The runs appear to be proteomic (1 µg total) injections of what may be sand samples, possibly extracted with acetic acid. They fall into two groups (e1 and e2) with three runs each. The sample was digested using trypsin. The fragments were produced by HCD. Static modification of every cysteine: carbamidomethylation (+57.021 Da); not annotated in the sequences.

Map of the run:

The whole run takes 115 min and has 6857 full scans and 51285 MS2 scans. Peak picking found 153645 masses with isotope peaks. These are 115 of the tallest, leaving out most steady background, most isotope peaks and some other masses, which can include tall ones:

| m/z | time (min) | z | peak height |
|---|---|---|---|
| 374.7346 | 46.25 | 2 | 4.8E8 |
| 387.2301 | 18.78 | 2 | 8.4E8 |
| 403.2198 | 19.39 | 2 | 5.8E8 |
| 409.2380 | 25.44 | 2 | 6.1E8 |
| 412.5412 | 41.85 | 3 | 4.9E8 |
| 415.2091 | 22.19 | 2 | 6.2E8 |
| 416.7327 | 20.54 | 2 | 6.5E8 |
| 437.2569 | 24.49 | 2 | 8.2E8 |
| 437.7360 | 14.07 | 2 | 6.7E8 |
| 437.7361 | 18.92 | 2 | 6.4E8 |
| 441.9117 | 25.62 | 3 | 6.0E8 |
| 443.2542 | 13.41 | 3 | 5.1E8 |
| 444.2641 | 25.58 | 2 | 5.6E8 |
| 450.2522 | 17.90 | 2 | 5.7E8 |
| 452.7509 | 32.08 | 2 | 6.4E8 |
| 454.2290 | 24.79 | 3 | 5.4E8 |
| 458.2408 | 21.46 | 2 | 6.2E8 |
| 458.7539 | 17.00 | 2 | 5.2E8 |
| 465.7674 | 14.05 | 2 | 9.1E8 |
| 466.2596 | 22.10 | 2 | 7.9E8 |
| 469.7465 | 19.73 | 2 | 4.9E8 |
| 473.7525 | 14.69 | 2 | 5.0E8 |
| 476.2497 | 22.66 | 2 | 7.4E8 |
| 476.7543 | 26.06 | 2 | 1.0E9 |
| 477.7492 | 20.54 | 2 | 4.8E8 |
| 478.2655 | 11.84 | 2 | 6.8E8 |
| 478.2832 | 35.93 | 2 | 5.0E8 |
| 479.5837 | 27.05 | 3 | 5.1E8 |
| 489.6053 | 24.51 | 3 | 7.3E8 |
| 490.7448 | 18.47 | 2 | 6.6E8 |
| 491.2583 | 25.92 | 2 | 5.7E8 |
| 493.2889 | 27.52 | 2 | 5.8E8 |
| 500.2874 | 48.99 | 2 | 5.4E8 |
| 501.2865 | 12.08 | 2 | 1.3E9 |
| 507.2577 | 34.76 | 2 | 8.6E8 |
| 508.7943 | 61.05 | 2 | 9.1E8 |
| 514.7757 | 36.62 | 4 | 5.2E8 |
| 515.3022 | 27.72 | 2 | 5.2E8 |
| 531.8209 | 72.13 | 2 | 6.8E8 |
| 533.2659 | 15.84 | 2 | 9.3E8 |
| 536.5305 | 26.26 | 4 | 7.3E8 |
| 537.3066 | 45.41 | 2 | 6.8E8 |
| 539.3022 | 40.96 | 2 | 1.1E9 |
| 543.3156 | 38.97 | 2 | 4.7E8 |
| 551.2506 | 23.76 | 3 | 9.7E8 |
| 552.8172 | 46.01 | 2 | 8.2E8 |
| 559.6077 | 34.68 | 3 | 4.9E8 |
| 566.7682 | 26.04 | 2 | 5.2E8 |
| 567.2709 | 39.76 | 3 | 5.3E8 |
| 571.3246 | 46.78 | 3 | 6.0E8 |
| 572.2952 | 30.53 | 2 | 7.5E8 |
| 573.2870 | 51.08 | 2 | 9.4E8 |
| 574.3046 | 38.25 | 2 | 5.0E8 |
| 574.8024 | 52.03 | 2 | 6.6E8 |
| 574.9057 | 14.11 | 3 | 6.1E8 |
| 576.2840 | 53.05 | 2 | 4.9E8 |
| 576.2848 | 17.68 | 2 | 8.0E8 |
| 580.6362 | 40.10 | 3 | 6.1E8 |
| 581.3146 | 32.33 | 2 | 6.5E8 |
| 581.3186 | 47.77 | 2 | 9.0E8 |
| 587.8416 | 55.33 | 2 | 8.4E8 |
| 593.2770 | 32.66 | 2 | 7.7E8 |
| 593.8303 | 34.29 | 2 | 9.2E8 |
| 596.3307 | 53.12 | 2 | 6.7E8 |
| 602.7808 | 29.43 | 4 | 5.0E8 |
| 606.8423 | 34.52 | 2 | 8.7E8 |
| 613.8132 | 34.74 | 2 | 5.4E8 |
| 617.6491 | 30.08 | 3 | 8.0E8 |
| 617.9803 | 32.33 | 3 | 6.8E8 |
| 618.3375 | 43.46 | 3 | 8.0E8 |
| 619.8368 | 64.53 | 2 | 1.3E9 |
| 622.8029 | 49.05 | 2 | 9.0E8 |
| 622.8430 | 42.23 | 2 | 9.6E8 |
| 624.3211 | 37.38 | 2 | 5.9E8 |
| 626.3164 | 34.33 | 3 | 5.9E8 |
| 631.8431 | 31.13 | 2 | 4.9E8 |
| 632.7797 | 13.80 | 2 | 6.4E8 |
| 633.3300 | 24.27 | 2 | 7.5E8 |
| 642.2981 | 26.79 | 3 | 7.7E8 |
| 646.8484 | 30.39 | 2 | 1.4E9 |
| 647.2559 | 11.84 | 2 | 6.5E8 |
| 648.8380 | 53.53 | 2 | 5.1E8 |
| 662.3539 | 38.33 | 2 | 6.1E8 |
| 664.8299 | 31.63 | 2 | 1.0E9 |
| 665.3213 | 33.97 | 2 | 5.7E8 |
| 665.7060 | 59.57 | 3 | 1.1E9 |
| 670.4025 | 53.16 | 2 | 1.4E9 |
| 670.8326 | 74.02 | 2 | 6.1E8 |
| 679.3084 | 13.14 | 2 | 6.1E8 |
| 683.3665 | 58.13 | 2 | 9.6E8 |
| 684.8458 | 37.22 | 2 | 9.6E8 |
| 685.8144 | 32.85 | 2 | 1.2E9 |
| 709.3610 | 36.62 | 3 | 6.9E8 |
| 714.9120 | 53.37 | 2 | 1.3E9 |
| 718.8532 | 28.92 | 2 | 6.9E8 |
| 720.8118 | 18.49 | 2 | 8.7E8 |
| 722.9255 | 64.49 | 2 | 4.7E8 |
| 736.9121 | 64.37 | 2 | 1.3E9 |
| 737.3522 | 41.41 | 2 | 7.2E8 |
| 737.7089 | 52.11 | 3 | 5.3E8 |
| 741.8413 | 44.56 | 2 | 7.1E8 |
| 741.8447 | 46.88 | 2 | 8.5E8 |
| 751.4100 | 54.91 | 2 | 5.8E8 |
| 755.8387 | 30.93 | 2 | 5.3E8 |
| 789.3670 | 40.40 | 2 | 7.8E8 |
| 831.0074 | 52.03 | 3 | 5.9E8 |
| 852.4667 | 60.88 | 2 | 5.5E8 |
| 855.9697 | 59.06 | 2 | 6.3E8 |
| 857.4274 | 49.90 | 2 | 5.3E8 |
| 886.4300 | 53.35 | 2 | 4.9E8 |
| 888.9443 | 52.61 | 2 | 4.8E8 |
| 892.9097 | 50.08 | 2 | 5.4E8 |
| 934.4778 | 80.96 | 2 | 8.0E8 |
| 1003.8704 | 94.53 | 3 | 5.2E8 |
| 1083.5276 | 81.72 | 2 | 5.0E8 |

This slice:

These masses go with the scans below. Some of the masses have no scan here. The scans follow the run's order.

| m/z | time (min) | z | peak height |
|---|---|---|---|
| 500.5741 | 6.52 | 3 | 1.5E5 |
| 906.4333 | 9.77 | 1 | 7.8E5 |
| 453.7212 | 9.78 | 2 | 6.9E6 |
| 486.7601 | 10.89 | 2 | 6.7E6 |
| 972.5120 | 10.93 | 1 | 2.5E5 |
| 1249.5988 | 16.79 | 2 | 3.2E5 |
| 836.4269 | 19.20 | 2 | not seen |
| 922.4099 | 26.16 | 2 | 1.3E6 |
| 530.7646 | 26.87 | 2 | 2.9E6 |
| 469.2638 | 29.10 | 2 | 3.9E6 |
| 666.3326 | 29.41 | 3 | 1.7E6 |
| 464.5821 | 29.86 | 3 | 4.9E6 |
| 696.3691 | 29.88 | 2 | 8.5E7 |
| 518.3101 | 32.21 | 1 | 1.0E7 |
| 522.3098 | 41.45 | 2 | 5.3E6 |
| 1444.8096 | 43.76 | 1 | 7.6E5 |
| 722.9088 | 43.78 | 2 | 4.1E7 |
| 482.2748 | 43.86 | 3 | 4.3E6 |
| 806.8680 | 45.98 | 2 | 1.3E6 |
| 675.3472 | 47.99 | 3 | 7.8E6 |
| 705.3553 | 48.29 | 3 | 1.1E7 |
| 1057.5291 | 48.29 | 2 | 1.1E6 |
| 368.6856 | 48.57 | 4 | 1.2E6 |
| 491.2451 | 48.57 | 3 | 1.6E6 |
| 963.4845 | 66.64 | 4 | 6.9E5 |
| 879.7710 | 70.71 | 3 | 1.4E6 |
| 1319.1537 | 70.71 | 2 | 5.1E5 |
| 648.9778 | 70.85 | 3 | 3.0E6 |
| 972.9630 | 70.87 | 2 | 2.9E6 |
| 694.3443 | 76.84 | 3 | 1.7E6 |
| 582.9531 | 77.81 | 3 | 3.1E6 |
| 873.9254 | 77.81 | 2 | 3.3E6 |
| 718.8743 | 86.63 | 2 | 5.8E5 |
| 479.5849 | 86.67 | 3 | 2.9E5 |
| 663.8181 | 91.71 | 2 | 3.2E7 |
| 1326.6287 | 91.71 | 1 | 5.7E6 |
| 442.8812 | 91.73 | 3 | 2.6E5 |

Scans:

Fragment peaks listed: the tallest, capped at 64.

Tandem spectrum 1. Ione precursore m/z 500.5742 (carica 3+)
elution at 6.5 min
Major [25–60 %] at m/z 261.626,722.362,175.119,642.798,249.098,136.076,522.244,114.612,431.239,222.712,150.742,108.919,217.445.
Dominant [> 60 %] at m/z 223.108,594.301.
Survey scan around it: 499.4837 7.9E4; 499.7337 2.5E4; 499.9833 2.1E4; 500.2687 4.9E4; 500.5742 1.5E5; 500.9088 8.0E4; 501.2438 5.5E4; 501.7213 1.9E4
Labelled peaks: y1 (175.12), y3 (431.24), y4 (594.30), y5 (722.36), b4 (522.24), b4(2+) (261.63), b2-17 (249.10), immonium Y (136.08)
Leading candidate: QHQQQQQYQQR (0.99)

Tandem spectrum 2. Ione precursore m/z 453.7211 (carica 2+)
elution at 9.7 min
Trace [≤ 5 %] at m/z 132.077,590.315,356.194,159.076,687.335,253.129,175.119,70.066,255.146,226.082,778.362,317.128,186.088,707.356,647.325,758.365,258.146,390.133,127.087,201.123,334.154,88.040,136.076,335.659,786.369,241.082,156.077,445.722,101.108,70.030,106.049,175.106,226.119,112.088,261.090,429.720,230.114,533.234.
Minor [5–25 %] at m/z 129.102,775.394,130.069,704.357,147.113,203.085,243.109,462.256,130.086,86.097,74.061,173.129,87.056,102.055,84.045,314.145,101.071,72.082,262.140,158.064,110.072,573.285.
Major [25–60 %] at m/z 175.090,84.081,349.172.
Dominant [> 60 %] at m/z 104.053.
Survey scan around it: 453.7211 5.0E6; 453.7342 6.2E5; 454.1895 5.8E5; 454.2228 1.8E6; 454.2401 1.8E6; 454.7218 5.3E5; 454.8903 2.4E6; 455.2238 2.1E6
Labelled peaks: y1 (147.11), y2 (262.14), y3 (349.17), y4 (462.26), y5 (590.32), y6 (704.36), y7 (775.39), b2 (203.09), b3 (317.13), y1-18 (129.10), y1-17 (130.09), y5-17 (573.29), y6-17 (687.34), y7-17 (758.37), a2 (175.09), int. IS-28 (173.13), int. AN (186.09), int. IS (201.12), int. NQ (243.11), int. ANQ (314.15), int. NQI (356.19), immonium Q-17 (84.05), immonium K-17 (84.08), immonium L/I (86.10), immonium N (87.06), immonium D (88.04), immonium Q (101.07), immonium K (101.11), immonium M (104.05)
Leading candidate: MANQISDK (0.99)

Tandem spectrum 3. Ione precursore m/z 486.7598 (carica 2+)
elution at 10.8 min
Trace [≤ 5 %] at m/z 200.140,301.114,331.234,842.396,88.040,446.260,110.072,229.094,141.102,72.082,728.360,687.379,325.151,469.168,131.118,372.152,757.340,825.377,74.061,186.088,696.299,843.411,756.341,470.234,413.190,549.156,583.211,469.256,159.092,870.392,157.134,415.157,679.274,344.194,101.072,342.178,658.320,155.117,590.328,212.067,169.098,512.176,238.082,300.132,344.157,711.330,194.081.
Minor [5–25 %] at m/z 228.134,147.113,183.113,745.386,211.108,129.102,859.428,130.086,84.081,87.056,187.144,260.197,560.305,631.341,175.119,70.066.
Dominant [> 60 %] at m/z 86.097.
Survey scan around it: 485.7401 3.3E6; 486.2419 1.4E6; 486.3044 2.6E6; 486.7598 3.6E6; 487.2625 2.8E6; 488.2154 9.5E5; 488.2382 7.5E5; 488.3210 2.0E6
Labelled peaks: y1 (147.11), y2 (260.20), y3 (331.23), y4 (446.26), y5 (560.31), y6 (631.34), y7 (745.39), y8 (859.43), b2 (228.13), b3 (342.18), y1-18 (129.10), y1-17 (130.09), y7-17 (728.36), y8-17 (842.40), b2-17 (211.11), b3-17 (325.15), b7-17 (696.30), a2 (200.14), int. NA (186.09), int. NN (229.09), int. NNA (300.13), int. AND (301.11), int. ANDA (372.15), int. NAND (415.16), immonium K-17 (84.08), immonium L/I (86.10), immonium N (87.06), immonium D (88.04)
Leading candidate: LNNANDAIK (0.99)

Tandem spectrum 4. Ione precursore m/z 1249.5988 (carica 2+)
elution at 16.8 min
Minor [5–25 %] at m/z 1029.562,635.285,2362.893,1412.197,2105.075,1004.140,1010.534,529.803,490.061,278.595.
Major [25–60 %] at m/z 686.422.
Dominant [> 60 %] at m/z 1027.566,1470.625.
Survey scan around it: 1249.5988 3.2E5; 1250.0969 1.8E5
Labelled peaks: none
Leading candidate: unknown

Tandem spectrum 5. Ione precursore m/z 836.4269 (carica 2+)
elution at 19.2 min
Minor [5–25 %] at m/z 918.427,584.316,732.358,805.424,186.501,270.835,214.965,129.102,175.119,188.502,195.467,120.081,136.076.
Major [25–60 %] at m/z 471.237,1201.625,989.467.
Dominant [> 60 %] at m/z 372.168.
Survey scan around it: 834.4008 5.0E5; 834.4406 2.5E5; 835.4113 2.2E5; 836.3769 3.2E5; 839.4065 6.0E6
Labelled peaks: y8 (732.36), y10 (918.43), y11 (989.47), y13 (1201.63), b3 (372.17), b4 (471.24), b5 (584.32), y1-18 (129.10), immonium Y (136.08)
Leading candidate: YAHVIVAGEGAAGNNTK (0.90)

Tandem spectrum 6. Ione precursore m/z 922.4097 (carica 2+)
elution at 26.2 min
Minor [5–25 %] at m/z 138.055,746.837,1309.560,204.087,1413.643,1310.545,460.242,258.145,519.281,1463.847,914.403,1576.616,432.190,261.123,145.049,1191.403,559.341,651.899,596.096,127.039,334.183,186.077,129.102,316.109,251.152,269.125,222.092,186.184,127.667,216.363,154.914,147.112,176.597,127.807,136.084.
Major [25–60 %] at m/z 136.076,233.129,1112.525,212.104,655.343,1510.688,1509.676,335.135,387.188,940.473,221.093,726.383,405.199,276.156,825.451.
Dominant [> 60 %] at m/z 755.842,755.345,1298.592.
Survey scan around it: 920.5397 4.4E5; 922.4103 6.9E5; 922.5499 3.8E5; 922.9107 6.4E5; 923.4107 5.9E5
Labelled peaks: y1 (147.11), y2 (276.16), y3 (405.20), y5 (655.34), y6 (726.38), y7 (825.45), y8 (940.47), y10 (1112.53), y12 (1298.59), y14 (1509.68), y14(2+) (755.35), b2 (221.09), b3 (335.14), b4 (432.19), y1-18 (129.10), y2-18 (258.15), y3-18 (387.19), y14-17(2+) (746.84), int. NP (212.10), int. HL (251.15), int. GNP (269.13), immonium Y (136.08), y14(2+)+i (755.84), y14+i (1510.69)
Leading candidate: YGNPNGEGDDVAHLEEK (0.99)

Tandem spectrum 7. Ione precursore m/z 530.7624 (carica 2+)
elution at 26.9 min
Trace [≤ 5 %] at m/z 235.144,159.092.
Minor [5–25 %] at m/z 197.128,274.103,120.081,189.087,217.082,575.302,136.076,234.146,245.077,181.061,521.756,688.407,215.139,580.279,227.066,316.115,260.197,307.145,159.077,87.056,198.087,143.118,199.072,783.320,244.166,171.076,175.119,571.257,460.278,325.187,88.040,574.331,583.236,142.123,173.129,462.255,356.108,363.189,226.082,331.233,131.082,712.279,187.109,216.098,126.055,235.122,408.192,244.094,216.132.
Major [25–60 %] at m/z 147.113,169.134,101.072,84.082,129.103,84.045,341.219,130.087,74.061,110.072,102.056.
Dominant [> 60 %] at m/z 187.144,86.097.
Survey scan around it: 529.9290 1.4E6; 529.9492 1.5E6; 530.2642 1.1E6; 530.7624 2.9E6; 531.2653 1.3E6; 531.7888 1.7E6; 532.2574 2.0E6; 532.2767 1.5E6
Labelled peaks: y1 (147.11), y2 (260.20), y3 (331.23), y4 (460.28), y5 (575.30), b2 (244.09), y1-18 (129.10), y1-17 (130.09), b2-18 (226.08), b2-17 (227.07), b3-17 (356.11), b5-18 (583.24), b6-18 (712.28), b7-18 (783.32), a1 (101.07), a2 (216.10), parent-18(2+) (521.76), int. DEA (316.12), immonium E-18 (84.05), immonium K-17 (84.08), immonium L/I (86.10), immonium D (88.04), immonium E (102.06)
Leading candidate: QDELDEAIK (0.99)

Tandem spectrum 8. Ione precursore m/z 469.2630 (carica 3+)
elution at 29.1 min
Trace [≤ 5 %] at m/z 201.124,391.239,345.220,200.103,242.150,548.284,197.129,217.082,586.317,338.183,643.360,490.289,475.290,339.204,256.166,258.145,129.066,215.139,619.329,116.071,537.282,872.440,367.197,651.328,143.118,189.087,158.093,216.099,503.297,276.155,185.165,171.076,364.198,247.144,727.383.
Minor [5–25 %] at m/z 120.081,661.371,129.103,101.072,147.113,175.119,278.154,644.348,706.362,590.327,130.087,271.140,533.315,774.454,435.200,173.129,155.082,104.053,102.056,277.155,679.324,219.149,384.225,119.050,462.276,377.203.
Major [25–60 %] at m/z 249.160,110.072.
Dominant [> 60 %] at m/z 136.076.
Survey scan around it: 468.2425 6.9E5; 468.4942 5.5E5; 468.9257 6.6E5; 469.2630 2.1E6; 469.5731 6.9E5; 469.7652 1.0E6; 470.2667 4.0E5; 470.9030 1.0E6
Labelled peaks: none
Leading candidate: no confident match

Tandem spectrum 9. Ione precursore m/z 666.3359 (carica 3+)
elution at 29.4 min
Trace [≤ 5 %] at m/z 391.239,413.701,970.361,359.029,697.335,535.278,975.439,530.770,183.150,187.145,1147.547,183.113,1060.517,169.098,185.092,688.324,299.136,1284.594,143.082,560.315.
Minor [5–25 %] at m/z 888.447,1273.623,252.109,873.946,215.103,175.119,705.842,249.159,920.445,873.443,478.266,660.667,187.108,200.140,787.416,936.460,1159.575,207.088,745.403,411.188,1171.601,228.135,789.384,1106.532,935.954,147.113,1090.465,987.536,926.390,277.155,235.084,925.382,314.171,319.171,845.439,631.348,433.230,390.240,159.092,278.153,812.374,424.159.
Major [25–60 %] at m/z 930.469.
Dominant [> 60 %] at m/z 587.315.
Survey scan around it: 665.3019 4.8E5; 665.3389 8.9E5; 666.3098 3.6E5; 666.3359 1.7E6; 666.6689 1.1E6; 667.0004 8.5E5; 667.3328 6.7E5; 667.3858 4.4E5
Labelled peaks: y1 (175.12), y5 (587.32), y11 (1171.60), y14(2+) (787.42), y16(2+) (873.44), y17(2+) (930.47), b2 (252.11), b4 (424.16), b7(2+) (413.70), b13(2+) (705.84), b2-17 (235.08), b10-17 (1106.53), b13-17(2+) (697.34), parent-17(3+) (660.67), int. SV-18 (169.10), int. PS (185.09), int. SV (187.11), y16(2+)+i (873.95)
Leading candidate: HNGDFVRPISATDPSVER (0.90)

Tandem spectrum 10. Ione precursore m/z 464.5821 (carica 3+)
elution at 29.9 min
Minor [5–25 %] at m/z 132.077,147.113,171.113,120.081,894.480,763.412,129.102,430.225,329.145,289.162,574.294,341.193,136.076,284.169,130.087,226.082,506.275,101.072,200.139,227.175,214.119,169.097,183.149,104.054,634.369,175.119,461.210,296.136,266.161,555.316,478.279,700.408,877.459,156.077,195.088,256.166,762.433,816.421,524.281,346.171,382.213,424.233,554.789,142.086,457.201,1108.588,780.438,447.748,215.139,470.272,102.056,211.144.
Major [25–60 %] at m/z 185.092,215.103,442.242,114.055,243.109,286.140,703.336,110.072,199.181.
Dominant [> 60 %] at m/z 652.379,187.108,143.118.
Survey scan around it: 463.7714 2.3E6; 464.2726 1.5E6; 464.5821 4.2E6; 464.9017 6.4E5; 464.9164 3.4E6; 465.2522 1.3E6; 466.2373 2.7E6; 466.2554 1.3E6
Labelled peaks: y1 (147.11), y2 (284.17), y3 (341.19), y4 (442.24), y6 (652.38), y7 (780.44), y8 (894.48), y8(2+) (447.75), y10(2+) (554.79), b1 (114.06), b2 (185.09), y1-18 (129.10), y1-17 (130.09), y2-18 (266.16), y4-18 (424.23), y6-18 (634.37), y7-18 (762.43), y7-17 (763.41), y7-17(2+) (382.21), y8-17 (877.46), a3 (256.17), int. AVD (286.14), int. TGH (296.14), int. DVN (329.15), int. DVNQ (457.20), int. PITGH (506.28), immonium Q (101.07), immonium H (110.07)
Leading candidate: [Acetyl]-AAVDVNQPITGHK (0.99)

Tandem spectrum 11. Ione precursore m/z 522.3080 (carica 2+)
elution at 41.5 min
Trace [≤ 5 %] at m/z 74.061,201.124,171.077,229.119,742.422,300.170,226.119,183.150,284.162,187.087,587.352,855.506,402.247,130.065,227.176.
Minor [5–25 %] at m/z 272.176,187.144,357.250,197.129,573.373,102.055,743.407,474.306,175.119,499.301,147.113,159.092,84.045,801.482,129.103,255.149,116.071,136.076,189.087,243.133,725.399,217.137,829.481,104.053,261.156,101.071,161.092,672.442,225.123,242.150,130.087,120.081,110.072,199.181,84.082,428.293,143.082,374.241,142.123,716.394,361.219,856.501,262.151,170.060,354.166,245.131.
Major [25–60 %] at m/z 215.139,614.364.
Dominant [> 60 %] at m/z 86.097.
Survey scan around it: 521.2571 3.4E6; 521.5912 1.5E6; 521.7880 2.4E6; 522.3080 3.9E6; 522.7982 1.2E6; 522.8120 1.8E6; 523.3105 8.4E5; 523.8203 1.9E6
Labelled peaks: y1 (147.11), y2 (261.16), y3 (374.24), y5 (587.35), y6 (716.39), y7 (829.48), b2 (215.14), y1-18 (129.10), y1-17 (130.09), b2-18 (197.13), a2 (187.14), immonium T (74.06), immonium E-18 (84.05), immonium K-17 (84.08), immonium L/I (86.10), immonium E (102.06)
Leading candidate: LTLENVINK (0.90)
Probably mixed in: EIEVVLVSR/2 at m/z 522.31, with y1 (175.12), b2 (243.13), y2 (262.15), y3 (361.22), y4 (474.31), y5 (573.37), y6 (672.44), y7 (801.48)

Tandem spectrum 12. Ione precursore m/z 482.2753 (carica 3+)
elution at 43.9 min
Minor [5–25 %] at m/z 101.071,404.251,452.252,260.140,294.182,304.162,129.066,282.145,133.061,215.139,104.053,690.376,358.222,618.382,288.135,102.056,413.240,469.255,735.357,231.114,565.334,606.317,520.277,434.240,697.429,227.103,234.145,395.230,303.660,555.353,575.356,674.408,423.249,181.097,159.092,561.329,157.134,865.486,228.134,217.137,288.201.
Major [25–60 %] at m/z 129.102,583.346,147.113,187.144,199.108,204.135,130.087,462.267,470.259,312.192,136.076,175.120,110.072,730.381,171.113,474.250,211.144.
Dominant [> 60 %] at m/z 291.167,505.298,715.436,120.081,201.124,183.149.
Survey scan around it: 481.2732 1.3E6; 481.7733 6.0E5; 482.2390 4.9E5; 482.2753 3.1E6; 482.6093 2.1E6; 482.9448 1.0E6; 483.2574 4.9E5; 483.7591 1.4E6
Labelled peaks: y1 (147.11), y2 (204.14), y3 (291.17), y4 (404.25), y5 (505.30), y6 (618.38), y7 (715.44), y7(2+) (358.22), b2 (211.14), b3 (312.19), b4 (413.24), b6 (583.35), b7 (730.38), y1-18 (129.10), y1-17 (130.09), y7-18 (697.43), b3-18 (294.18), b4-18 (395.23), b6-18 (565.33), a2 (183.15), a6 (555.35), int. IG (171.11), int. PT-18 (181.10), int. TI-28 (187.14), int. PT (199.11), int. IS (201.12), int. TI (215.14), int. PTTIG (470.26), immonium M (104.05)
Leading candidate: IPTTIGM[Oxidation]PLTISGK (0.98)

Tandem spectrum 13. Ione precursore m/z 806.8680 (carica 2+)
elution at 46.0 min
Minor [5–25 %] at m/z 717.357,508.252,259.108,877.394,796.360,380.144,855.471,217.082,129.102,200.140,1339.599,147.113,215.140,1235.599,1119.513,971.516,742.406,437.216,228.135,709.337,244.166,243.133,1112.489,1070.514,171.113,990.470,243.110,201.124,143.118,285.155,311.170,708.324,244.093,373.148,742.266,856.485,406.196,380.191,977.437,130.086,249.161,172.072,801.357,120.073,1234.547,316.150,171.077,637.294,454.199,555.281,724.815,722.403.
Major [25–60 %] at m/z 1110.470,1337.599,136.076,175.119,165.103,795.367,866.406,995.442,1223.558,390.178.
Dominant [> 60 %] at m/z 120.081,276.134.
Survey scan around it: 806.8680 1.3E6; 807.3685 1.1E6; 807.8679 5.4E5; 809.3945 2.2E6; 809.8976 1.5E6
Labelled peaks: y1 (175.12), y3 (437.22), y4 (508.25), y5 (637.29), y6 (708.32), y7 (795.37), y8 (866.41), y9 (995.44), y10 (1110.47), y11 (1223.56), y12 (1337.60), b2 (276.13), b3 (390.18), y9-18 (977.44), y13-17(2+) (724.82), b2-17 (259.11), b3-17 (373.15), int. NL-28 (200.14), int. NL (228.14), int. QN (243.11), immonium F (120.08)
Leading candidate: FQNLDEASAEAFDR (0.99)

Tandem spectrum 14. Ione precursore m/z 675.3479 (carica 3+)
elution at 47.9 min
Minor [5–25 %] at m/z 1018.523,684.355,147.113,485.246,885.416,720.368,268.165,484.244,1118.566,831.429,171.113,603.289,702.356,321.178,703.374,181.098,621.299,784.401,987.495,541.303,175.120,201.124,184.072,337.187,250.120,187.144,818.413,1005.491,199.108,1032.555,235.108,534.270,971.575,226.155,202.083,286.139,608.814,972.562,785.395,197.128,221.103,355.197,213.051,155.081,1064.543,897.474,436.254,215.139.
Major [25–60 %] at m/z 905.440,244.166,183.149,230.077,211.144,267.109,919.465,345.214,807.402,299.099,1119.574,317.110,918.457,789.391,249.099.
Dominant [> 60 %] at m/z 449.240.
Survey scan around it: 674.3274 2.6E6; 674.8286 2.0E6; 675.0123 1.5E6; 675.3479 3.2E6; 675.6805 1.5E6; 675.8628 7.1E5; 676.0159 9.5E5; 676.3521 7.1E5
Labelled peaks: y1 (147.11), y2 (244.17), y3 (345.21), y6 (703.37), y7 (818.41), y8 (905.44), y9 (1018.52), y10 (1119.57), y11(2+) (608.81), b2 (267.11), b5 (534.27), b6 (621.30), b7 (720.37), b8 (807.40), b10 (1005.49), y2-18 (226.16), b2-18 (249.10), b6-18 (603.29), b7-18 (702.36), b8-18 (789.39), b10-18 (987.50), int. PGL (268.17), int. SPT (286.14), int. SDN-18 (299.10), int. SDN (317.11), int. PGLS (355.20)
Leading candidate: EHPGLSVSPTLSDNMLTPK isolated at M+1 (0.90)

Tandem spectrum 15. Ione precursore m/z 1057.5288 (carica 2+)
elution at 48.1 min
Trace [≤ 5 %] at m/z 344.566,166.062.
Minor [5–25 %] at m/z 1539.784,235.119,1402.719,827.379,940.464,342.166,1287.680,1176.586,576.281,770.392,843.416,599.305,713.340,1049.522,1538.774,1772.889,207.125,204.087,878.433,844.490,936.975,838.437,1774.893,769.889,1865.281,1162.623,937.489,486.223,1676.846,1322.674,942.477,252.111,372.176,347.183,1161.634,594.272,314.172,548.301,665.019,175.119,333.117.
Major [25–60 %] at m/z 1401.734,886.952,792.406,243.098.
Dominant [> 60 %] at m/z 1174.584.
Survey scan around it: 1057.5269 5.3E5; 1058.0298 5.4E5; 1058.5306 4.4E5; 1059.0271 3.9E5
Labelled peaks: y1 (175.12), y7 (792.41), y11 (1174.58), y12 (1287.68), y13 (1401.73), y14 (1538.77), y14(2+) (769.89), y16 (1772.89), y16(2+) (886.95), b2 (243.10), b3 (342.17), b5 (576.28), b6 (713.34), b7 (827.38), b8 (940.46), b12 (1322.67), y16-17(2+) (878.43), a3 (314.17), int. PH-28 (207.13), int. PH (235.12), int. HN (252.11), int. PHH (372.18), int. PHHN (486.22), int. PHHNI (599.31), y14(2+)+i (770.39), y14+i (1539.78)
Leading candidate: [Acetyl]-AEVPHHNIPAVDMLNATSR (0.90)

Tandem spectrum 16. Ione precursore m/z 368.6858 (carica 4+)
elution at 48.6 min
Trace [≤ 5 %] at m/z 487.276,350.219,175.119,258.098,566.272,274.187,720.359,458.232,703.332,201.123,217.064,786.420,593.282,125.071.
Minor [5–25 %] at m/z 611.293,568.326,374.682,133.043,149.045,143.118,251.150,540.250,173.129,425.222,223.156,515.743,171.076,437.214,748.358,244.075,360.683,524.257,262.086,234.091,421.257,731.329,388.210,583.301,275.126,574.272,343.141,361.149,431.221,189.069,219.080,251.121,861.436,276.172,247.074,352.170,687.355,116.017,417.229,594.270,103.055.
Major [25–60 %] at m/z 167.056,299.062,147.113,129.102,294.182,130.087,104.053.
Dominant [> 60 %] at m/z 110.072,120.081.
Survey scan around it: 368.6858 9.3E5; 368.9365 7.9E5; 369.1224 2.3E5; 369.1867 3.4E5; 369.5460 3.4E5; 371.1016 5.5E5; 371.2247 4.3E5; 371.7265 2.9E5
Labelled peaks: y1 (147.11), y2 (294.18), y3 (425.22), y4 (540.25), b2 (262.09), b5 (611.29), b6 (748.36), b6(2+) (374.68), b7 (861.44), b7(2+) (431.22), b9(2+) (524.26), y1-18 (129.10), y1-17 (130.09), y2-18 (276.17), b2-18 (244.08), b3-18 (343.14), b5-18 (593.28), a1 (133.04), a2 (234.09), a5 (583.30), a6 (720.36), int. TV-28 (173.13), int. TV (201.12), int. DM-28 (219.08), int. LH-28 (223.16), int. DM (247.07), int. LH (251.15), int. HH (275.13), int. VLH (350.22), int. LHH (388.21), int. HIAD (437.21), int. VLHH (487.28), immonium M (104.05), immonium H (110.07), immonium F (120.08)
Leading candidate: CTVLHHIADMFK (0.99)

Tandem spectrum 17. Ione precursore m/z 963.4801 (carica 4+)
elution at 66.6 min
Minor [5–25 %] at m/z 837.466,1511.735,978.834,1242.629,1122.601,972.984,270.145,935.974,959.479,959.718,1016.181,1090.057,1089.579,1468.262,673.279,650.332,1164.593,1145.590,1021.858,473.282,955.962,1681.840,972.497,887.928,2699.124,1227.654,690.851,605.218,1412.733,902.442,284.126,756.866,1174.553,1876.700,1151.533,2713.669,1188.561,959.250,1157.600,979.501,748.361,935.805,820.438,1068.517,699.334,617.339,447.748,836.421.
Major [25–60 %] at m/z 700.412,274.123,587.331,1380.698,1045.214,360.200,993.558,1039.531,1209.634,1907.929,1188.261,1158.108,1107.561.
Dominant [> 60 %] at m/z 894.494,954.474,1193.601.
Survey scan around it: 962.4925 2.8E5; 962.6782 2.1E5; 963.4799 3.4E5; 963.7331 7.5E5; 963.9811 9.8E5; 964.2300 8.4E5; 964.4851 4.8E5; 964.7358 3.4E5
Labelled peaks: y4 (360.20), y5 (473.28), y6 (587.33), y7 (700.41), y8 (837.47), y9 (894.49), y9(2+) (447.75), y10 (993.56), y11 (1122.60), y12 (1209.63), y14 (1380.70), y14(2+) (690.85), y15 (1511.74), y17 (1681.84), y19 (1907.93), y19(2+) (954.47), y21(2+) (1039.53), y23(2+) (1157.60), y25(2+) (1242.63), y29(3+) (978.83), y31(3+) (1045.21), b2 (274.12), b18(2+) (972.50), b33(3+) (1164.59), y8-17 (820.44), int. PEG (284.13), y23(2+)+i (1158.11)
Leading candidate: LCSGNWAQIEAHGLHVGLPEGLMGNSEVGHLNIGAGR (0.99)

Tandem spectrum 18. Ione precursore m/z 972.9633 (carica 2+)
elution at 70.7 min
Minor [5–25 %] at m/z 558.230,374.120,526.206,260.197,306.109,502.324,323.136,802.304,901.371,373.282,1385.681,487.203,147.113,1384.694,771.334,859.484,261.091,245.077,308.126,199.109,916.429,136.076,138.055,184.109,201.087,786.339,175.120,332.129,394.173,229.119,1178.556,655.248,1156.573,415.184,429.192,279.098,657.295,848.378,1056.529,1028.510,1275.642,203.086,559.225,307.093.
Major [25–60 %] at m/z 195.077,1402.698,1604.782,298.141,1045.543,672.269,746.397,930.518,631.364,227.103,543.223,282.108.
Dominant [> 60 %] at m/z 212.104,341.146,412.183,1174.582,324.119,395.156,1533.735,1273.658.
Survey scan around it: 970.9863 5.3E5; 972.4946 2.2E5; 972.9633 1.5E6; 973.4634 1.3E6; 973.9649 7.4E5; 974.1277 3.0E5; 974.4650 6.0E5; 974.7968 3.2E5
Labelled peaks: y1 (147.11), y2 (260.20), y3 (373.28), y4 (502.32), y5 (631.36), y6 (746.40), y7 (859.48), y8 (930.52), y9 (1045.54), y10 (1174.58), y11 (1273.66), y12 (1402.70), y13 (1533.74), y14 (1604.78), b2 (212.10), b3 (341.15), b4 (412.18), b5 (543.22), b6 (672.27), b7 (771.33), y9-17 (1028.51), y10-18 (1156.57), y12-18 (1384.69), y12-17 (1385.68), b2-17 (195.08), b3-18 (323.14), b3-17 (324.12), b4-18 (394.17), b4-17 (395.16), b6-17 (655.25), a2 (184.11), int. PE-28 (199.11), int. EA (201.09), int. AM (203.09), int. PE (227.10), int. EV (229.12), int. ED (245.08), int. ME (261.09), int. PEA (298.14), int. EAM (332.13), int. DEE (374.12), int. VEDA (415.18), int. IDEE (487.20), int. PEAMEV (657.30)
Leading candidate: NPEAMEVEDAIDEEILK (0.99)

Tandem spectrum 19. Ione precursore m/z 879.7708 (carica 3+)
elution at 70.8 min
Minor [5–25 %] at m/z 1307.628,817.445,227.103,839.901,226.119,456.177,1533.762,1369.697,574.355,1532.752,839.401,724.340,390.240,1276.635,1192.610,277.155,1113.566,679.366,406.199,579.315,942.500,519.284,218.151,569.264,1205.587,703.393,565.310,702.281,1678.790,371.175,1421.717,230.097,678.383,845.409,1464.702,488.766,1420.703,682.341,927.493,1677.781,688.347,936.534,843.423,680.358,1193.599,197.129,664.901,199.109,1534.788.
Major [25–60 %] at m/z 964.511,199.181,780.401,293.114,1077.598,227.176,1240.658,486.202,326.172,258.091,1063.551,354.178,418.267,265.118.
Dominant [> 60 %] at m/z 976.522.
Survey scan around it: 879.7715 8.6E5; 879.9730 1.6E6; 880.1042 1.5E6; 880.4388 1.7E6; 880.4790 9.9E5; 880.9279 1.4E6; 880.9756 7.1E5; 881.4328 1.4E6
Labelled peaks: y4 (565.31), y6 (780.40), y8 (976.52), y8(2+) (488.77), y9 (1063.55), y10 (1192.61), y11 (1307.63), y12 (1420.70), y14 (1677.78), y14(2+) (839.40), b2 (265.12), b8-18 (843.42), b9-18 (942.50), int. PEV (326.17), int. PCL (371.18), int. PCLD (486.20), int. PCLDES (702.28), y14(2+)+i (839.90), y12+i (1421.72), y14+i (1678.79)
Leading candidate: YTPEVLGTVPCLDESPVTNYLNR (0.90)
Probably mixed in: LIYEYLFNEGVTVAK/2 at m/z 879.97, with y2 (218.15), b2 (227.18), b3 (390.24), y4 (418.27), b4 (519.28), y6 (574.36), b5 (682.34), y8 (817.45), y9 (964.51), y10 (1077.60), y11 (1240.66), y12 (1369.70)

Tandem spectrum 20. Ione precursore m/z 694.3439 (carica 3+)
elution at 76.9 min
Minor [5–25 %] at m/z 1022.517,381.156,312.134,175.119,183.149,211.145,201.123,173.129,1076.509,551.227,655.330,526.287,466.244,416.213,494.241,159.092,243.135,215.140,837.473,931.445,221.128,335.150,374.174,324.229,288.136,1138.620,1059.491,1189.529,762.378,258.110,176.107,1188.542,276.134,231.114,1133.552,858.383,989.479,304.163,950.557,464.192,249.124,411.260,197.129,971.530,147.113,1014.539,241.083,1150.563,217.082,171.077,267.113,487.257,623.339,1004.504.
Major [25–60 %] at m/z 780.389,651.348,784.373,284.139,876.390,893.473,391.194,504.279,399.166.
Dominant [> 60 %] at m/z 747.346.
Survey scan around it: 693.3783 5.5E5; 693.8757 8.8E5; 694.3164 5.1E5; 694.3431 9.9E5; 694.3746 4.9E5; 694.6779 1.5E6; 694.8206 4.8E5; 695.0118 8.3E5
Labelled peaks: y1 (175.12), y2 (304.16), y3 (391.19), y4 (504.28), y5 (651.35), y6 (780.39), y7 (893.47), y8 (1022.52), y9 (1150.56), b2 (211.15), b3 (324.23), b4 (411.26), b5 (526.29), b6 (655.33), b7 (784.37), b8 (931.45), b9 (1059.49), b10 (1188.54), y4-17 (487.26), y6-18 (762.38), y8-18 (1004.50), y9-17 (1133.55), a2 (183.15), int. LS-28 (173.13), int. LS (201.12), int. EL-28 (215.14), int. SE (217.08), int. EL (243.14), int. QE (258.11), int. FQ (276.13)
Leading candidate: PILSDEEFQELEFLSER (0.99)

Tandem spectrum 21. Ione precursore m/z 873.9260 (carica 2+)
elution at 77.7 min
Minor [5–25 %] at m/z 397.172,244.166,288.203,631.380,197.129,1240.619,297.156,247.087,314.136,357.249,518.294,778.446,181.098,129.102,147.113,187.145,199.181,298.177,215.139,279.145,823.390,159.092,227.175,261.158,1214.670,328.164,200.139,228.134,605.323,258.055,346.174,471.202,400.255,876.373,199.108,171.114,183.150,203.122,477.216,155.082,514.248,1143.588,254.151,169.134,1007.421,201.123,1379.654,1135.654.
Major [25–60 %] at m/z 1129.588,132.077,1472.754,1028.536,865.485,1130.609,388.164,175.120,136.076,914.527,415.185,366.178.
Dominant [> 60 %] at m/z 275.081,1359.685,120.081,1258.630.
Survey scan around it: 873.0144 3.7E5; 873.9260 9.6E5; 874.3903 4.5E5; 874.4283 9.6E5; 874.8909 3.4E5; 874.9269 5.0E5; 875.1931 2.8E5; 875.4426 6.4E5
Labelled peaks: y1 (175.12), y2 (288.20), y4 (518.29), y5 (631.38), y6 (778.45), y7 (865.49), y8 (1028.54), y9 (1129.59), y10 (1258.63), y11 (1359.69), y12 (1472.75), b2 (275.08), b3 (388.16), y10-18 (1240.62), b2-17 (258.06), b4-18 (471.20), a2 (247.09), int. LT-28 (187.15), int. LT-18 (197.13), int. LT (215.14), int. FL (261.16), immonium F (120.08), immonium Y (136.08)
Leading candidate: NCLTETYSFLTELR (0.99)

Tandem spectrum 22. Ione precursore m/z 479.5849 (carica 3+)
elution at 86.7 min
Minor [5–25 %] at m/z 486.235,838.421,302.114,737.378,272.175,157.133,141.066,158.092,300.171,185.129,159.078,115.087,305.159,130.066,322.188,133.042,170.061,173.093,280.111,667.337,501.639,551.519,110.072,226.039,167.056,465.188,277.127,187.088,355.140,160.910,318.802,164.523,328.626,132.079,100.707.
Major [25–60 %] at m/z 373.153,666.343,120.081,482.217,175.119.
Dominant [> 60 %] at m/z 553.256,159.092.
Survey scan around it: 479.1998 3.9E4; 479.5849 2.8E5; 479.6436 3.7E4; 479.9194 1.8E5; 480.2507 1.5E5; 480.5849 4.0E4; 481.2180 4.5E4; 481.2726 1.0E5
Labelled peaks: y1 (175.12), y2 (322.19), y3 (482.22), y4 (553.26), y4(2+) (277.13), y5 (666.34), y6 (737.38), y7 (838.42), b3 (373.15), b4 (486.24), y1-17 (158.09), y2-17 (305.16), y3-17 (465.19), b3-18 (355.14), a2 (159.08), int. AL-28 (157.13), int. TA (173.09), int. AL (185.13), int. WL-28 (272.18), int. WL (300.17), int. DW (302.11), immonium F (120.08), immonium C(cam) (133.04), immonium W (159.09)
Leading candidate: ADWLITALACFR (0.99)

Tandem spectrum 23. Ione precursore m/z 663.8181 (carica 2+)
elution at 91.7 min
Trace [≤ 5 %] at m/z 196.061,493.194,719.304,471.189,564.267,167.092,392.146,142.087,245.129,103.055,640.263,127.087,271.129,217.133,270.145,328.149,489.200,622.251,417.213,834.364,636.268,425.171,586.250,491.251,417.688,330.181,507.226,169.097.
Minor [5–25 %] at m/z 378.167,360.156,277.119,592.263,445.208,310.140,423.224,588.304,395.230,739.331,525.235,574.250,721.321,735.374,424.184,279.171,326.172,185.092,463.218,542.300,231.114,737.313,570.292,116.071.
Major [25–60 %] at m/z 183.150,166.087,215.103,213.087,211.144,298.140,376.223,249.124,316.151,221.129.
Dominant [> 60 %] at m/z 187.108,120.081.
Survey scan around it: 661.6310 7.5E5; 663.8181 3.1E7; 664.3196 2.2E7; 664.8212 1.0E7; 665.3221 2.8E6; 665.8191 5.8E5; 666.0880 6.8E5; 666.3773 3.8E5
Labelled peaks: y1 (166.09), y2 (279.17), y3 (376.22), y4 (491.25), y5 (588.30), y6 (735.37), b2 (215.10), b3 (316.15), b4 (463.22), b5 (592.26), b6 (739.33), y5-18 (570.29), b3-18 (298.14), b4-18 (445.21), b5-18 (574.25), b6-18 (721.32), a2 (187.11), a5 (564.27), int. PI-28 (183.15), int. PD-28 (185.09), int. PI (211.14), int. PD (213.09), int. FP-28 (217.13), int. TF-28 (221.13), int. TF-18 (231.11), int. FP (245.13), int. TF (249.12), int. FE (277.12), int. PDP (310.14), int. DPI (326.17), int. FPD (360.16), int. TFE (378.17), int. PDPI (423.22), int. EFPD (489.20), int. TFEF (525.24), immonium F (120.08), y1+i (167.09)
Leading candidate: DVTFEFPDPIF (0.99)

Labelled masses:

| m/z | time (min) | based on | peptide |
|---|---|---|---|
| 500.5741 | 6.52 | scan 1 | QHQQQQQYQQR |
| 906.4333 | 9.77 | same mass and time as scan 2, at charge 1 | MANQISDK |
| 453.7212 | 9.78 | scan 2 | MANQISDK |
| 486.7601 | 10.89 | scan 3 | LNNANDAIK |
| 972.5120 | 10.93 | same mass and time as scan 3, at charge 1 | LNNANDAIK |
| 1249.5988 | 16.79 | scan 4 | not assigned |
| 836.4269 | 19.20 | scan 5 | YAHVIVAGEGAAGNNTK |
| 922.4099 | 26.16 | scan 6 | YGNPNGEGDDVAHLEEK |
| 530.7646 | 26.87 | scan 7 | QDELDEAIK |
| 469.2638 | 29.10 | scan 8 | not assigned |
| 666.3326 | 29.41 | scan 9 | HNGDFVRPISATDPSVER |
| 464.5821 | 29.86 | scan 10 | [Acetyl]-AAVDVNQPITGHK |
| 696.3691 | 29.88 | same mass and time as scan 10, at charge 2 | [Acetyl]-AAVDVNQPITGHK |
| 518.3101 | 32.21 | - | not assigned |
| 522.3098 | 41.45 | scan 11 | LTLENVINK |
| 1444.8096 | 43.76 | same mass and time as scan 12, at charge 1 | IPTTIGM[Oxidation]PLTISGK |
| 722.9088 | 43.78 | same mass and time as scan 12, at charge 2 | IPTTIGM[Oxidation]PLTISGK |
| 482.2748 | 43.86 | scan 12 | IPTTIGM[Oxidation]PLTISGK |
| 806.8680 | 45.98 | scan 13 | FQNLDEASAEAFDR |
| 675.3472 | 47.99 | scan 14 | EHPGLSVSPTLSDNMLTPK isolated at M+1 |
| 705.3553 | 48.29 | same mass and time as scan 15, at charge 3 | [Acetyl]-AEVPHHNIPAVDMLNATSR |
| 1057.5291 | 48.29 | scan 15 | [Acetyl]-AEVPHHNIPAVDMLNATSR |
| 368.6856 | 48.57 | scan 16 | CTVLHHIADMFK |
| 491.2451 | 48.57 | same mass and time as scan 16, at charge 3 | CTVLHHIADMFK |
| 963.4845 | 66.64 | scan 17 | LCSGNWAQIEAHGLHVGLPEGLMGNSEVGHLNIGAGR |
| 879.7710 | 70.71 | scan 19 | YTPEVLGTVPCLDESPVTNYLNR |
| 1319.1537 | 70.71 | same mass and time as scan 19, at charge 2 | YTPEVLGTVPCLDESPVTNYLNR |
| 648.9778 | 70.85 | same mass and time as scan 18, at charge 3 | NPEAMEVEDAIDEEILK |
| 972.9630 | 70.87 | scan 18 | NPEAMEVEDAIDEEILK |
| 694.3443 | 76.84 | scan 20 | PILSDEEFQELEFLSER |
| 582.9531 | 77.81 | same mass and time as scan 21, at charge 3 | NCLTETYSFLTELR |
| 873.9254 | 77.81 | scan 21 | NCLTETYSFLTELR |
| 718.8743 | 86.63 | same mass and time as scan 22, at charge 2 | ADWLITALACFR |
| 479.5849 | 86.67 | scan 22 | ADWLITALACFR |
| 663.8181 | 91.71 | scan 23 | DVTFEFPDPIF |
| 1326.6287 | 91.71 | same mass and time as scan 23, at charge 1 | DVTFEFPDPIF |
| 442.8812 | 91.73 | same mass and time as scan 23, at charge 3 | DVTFEFPDPIF |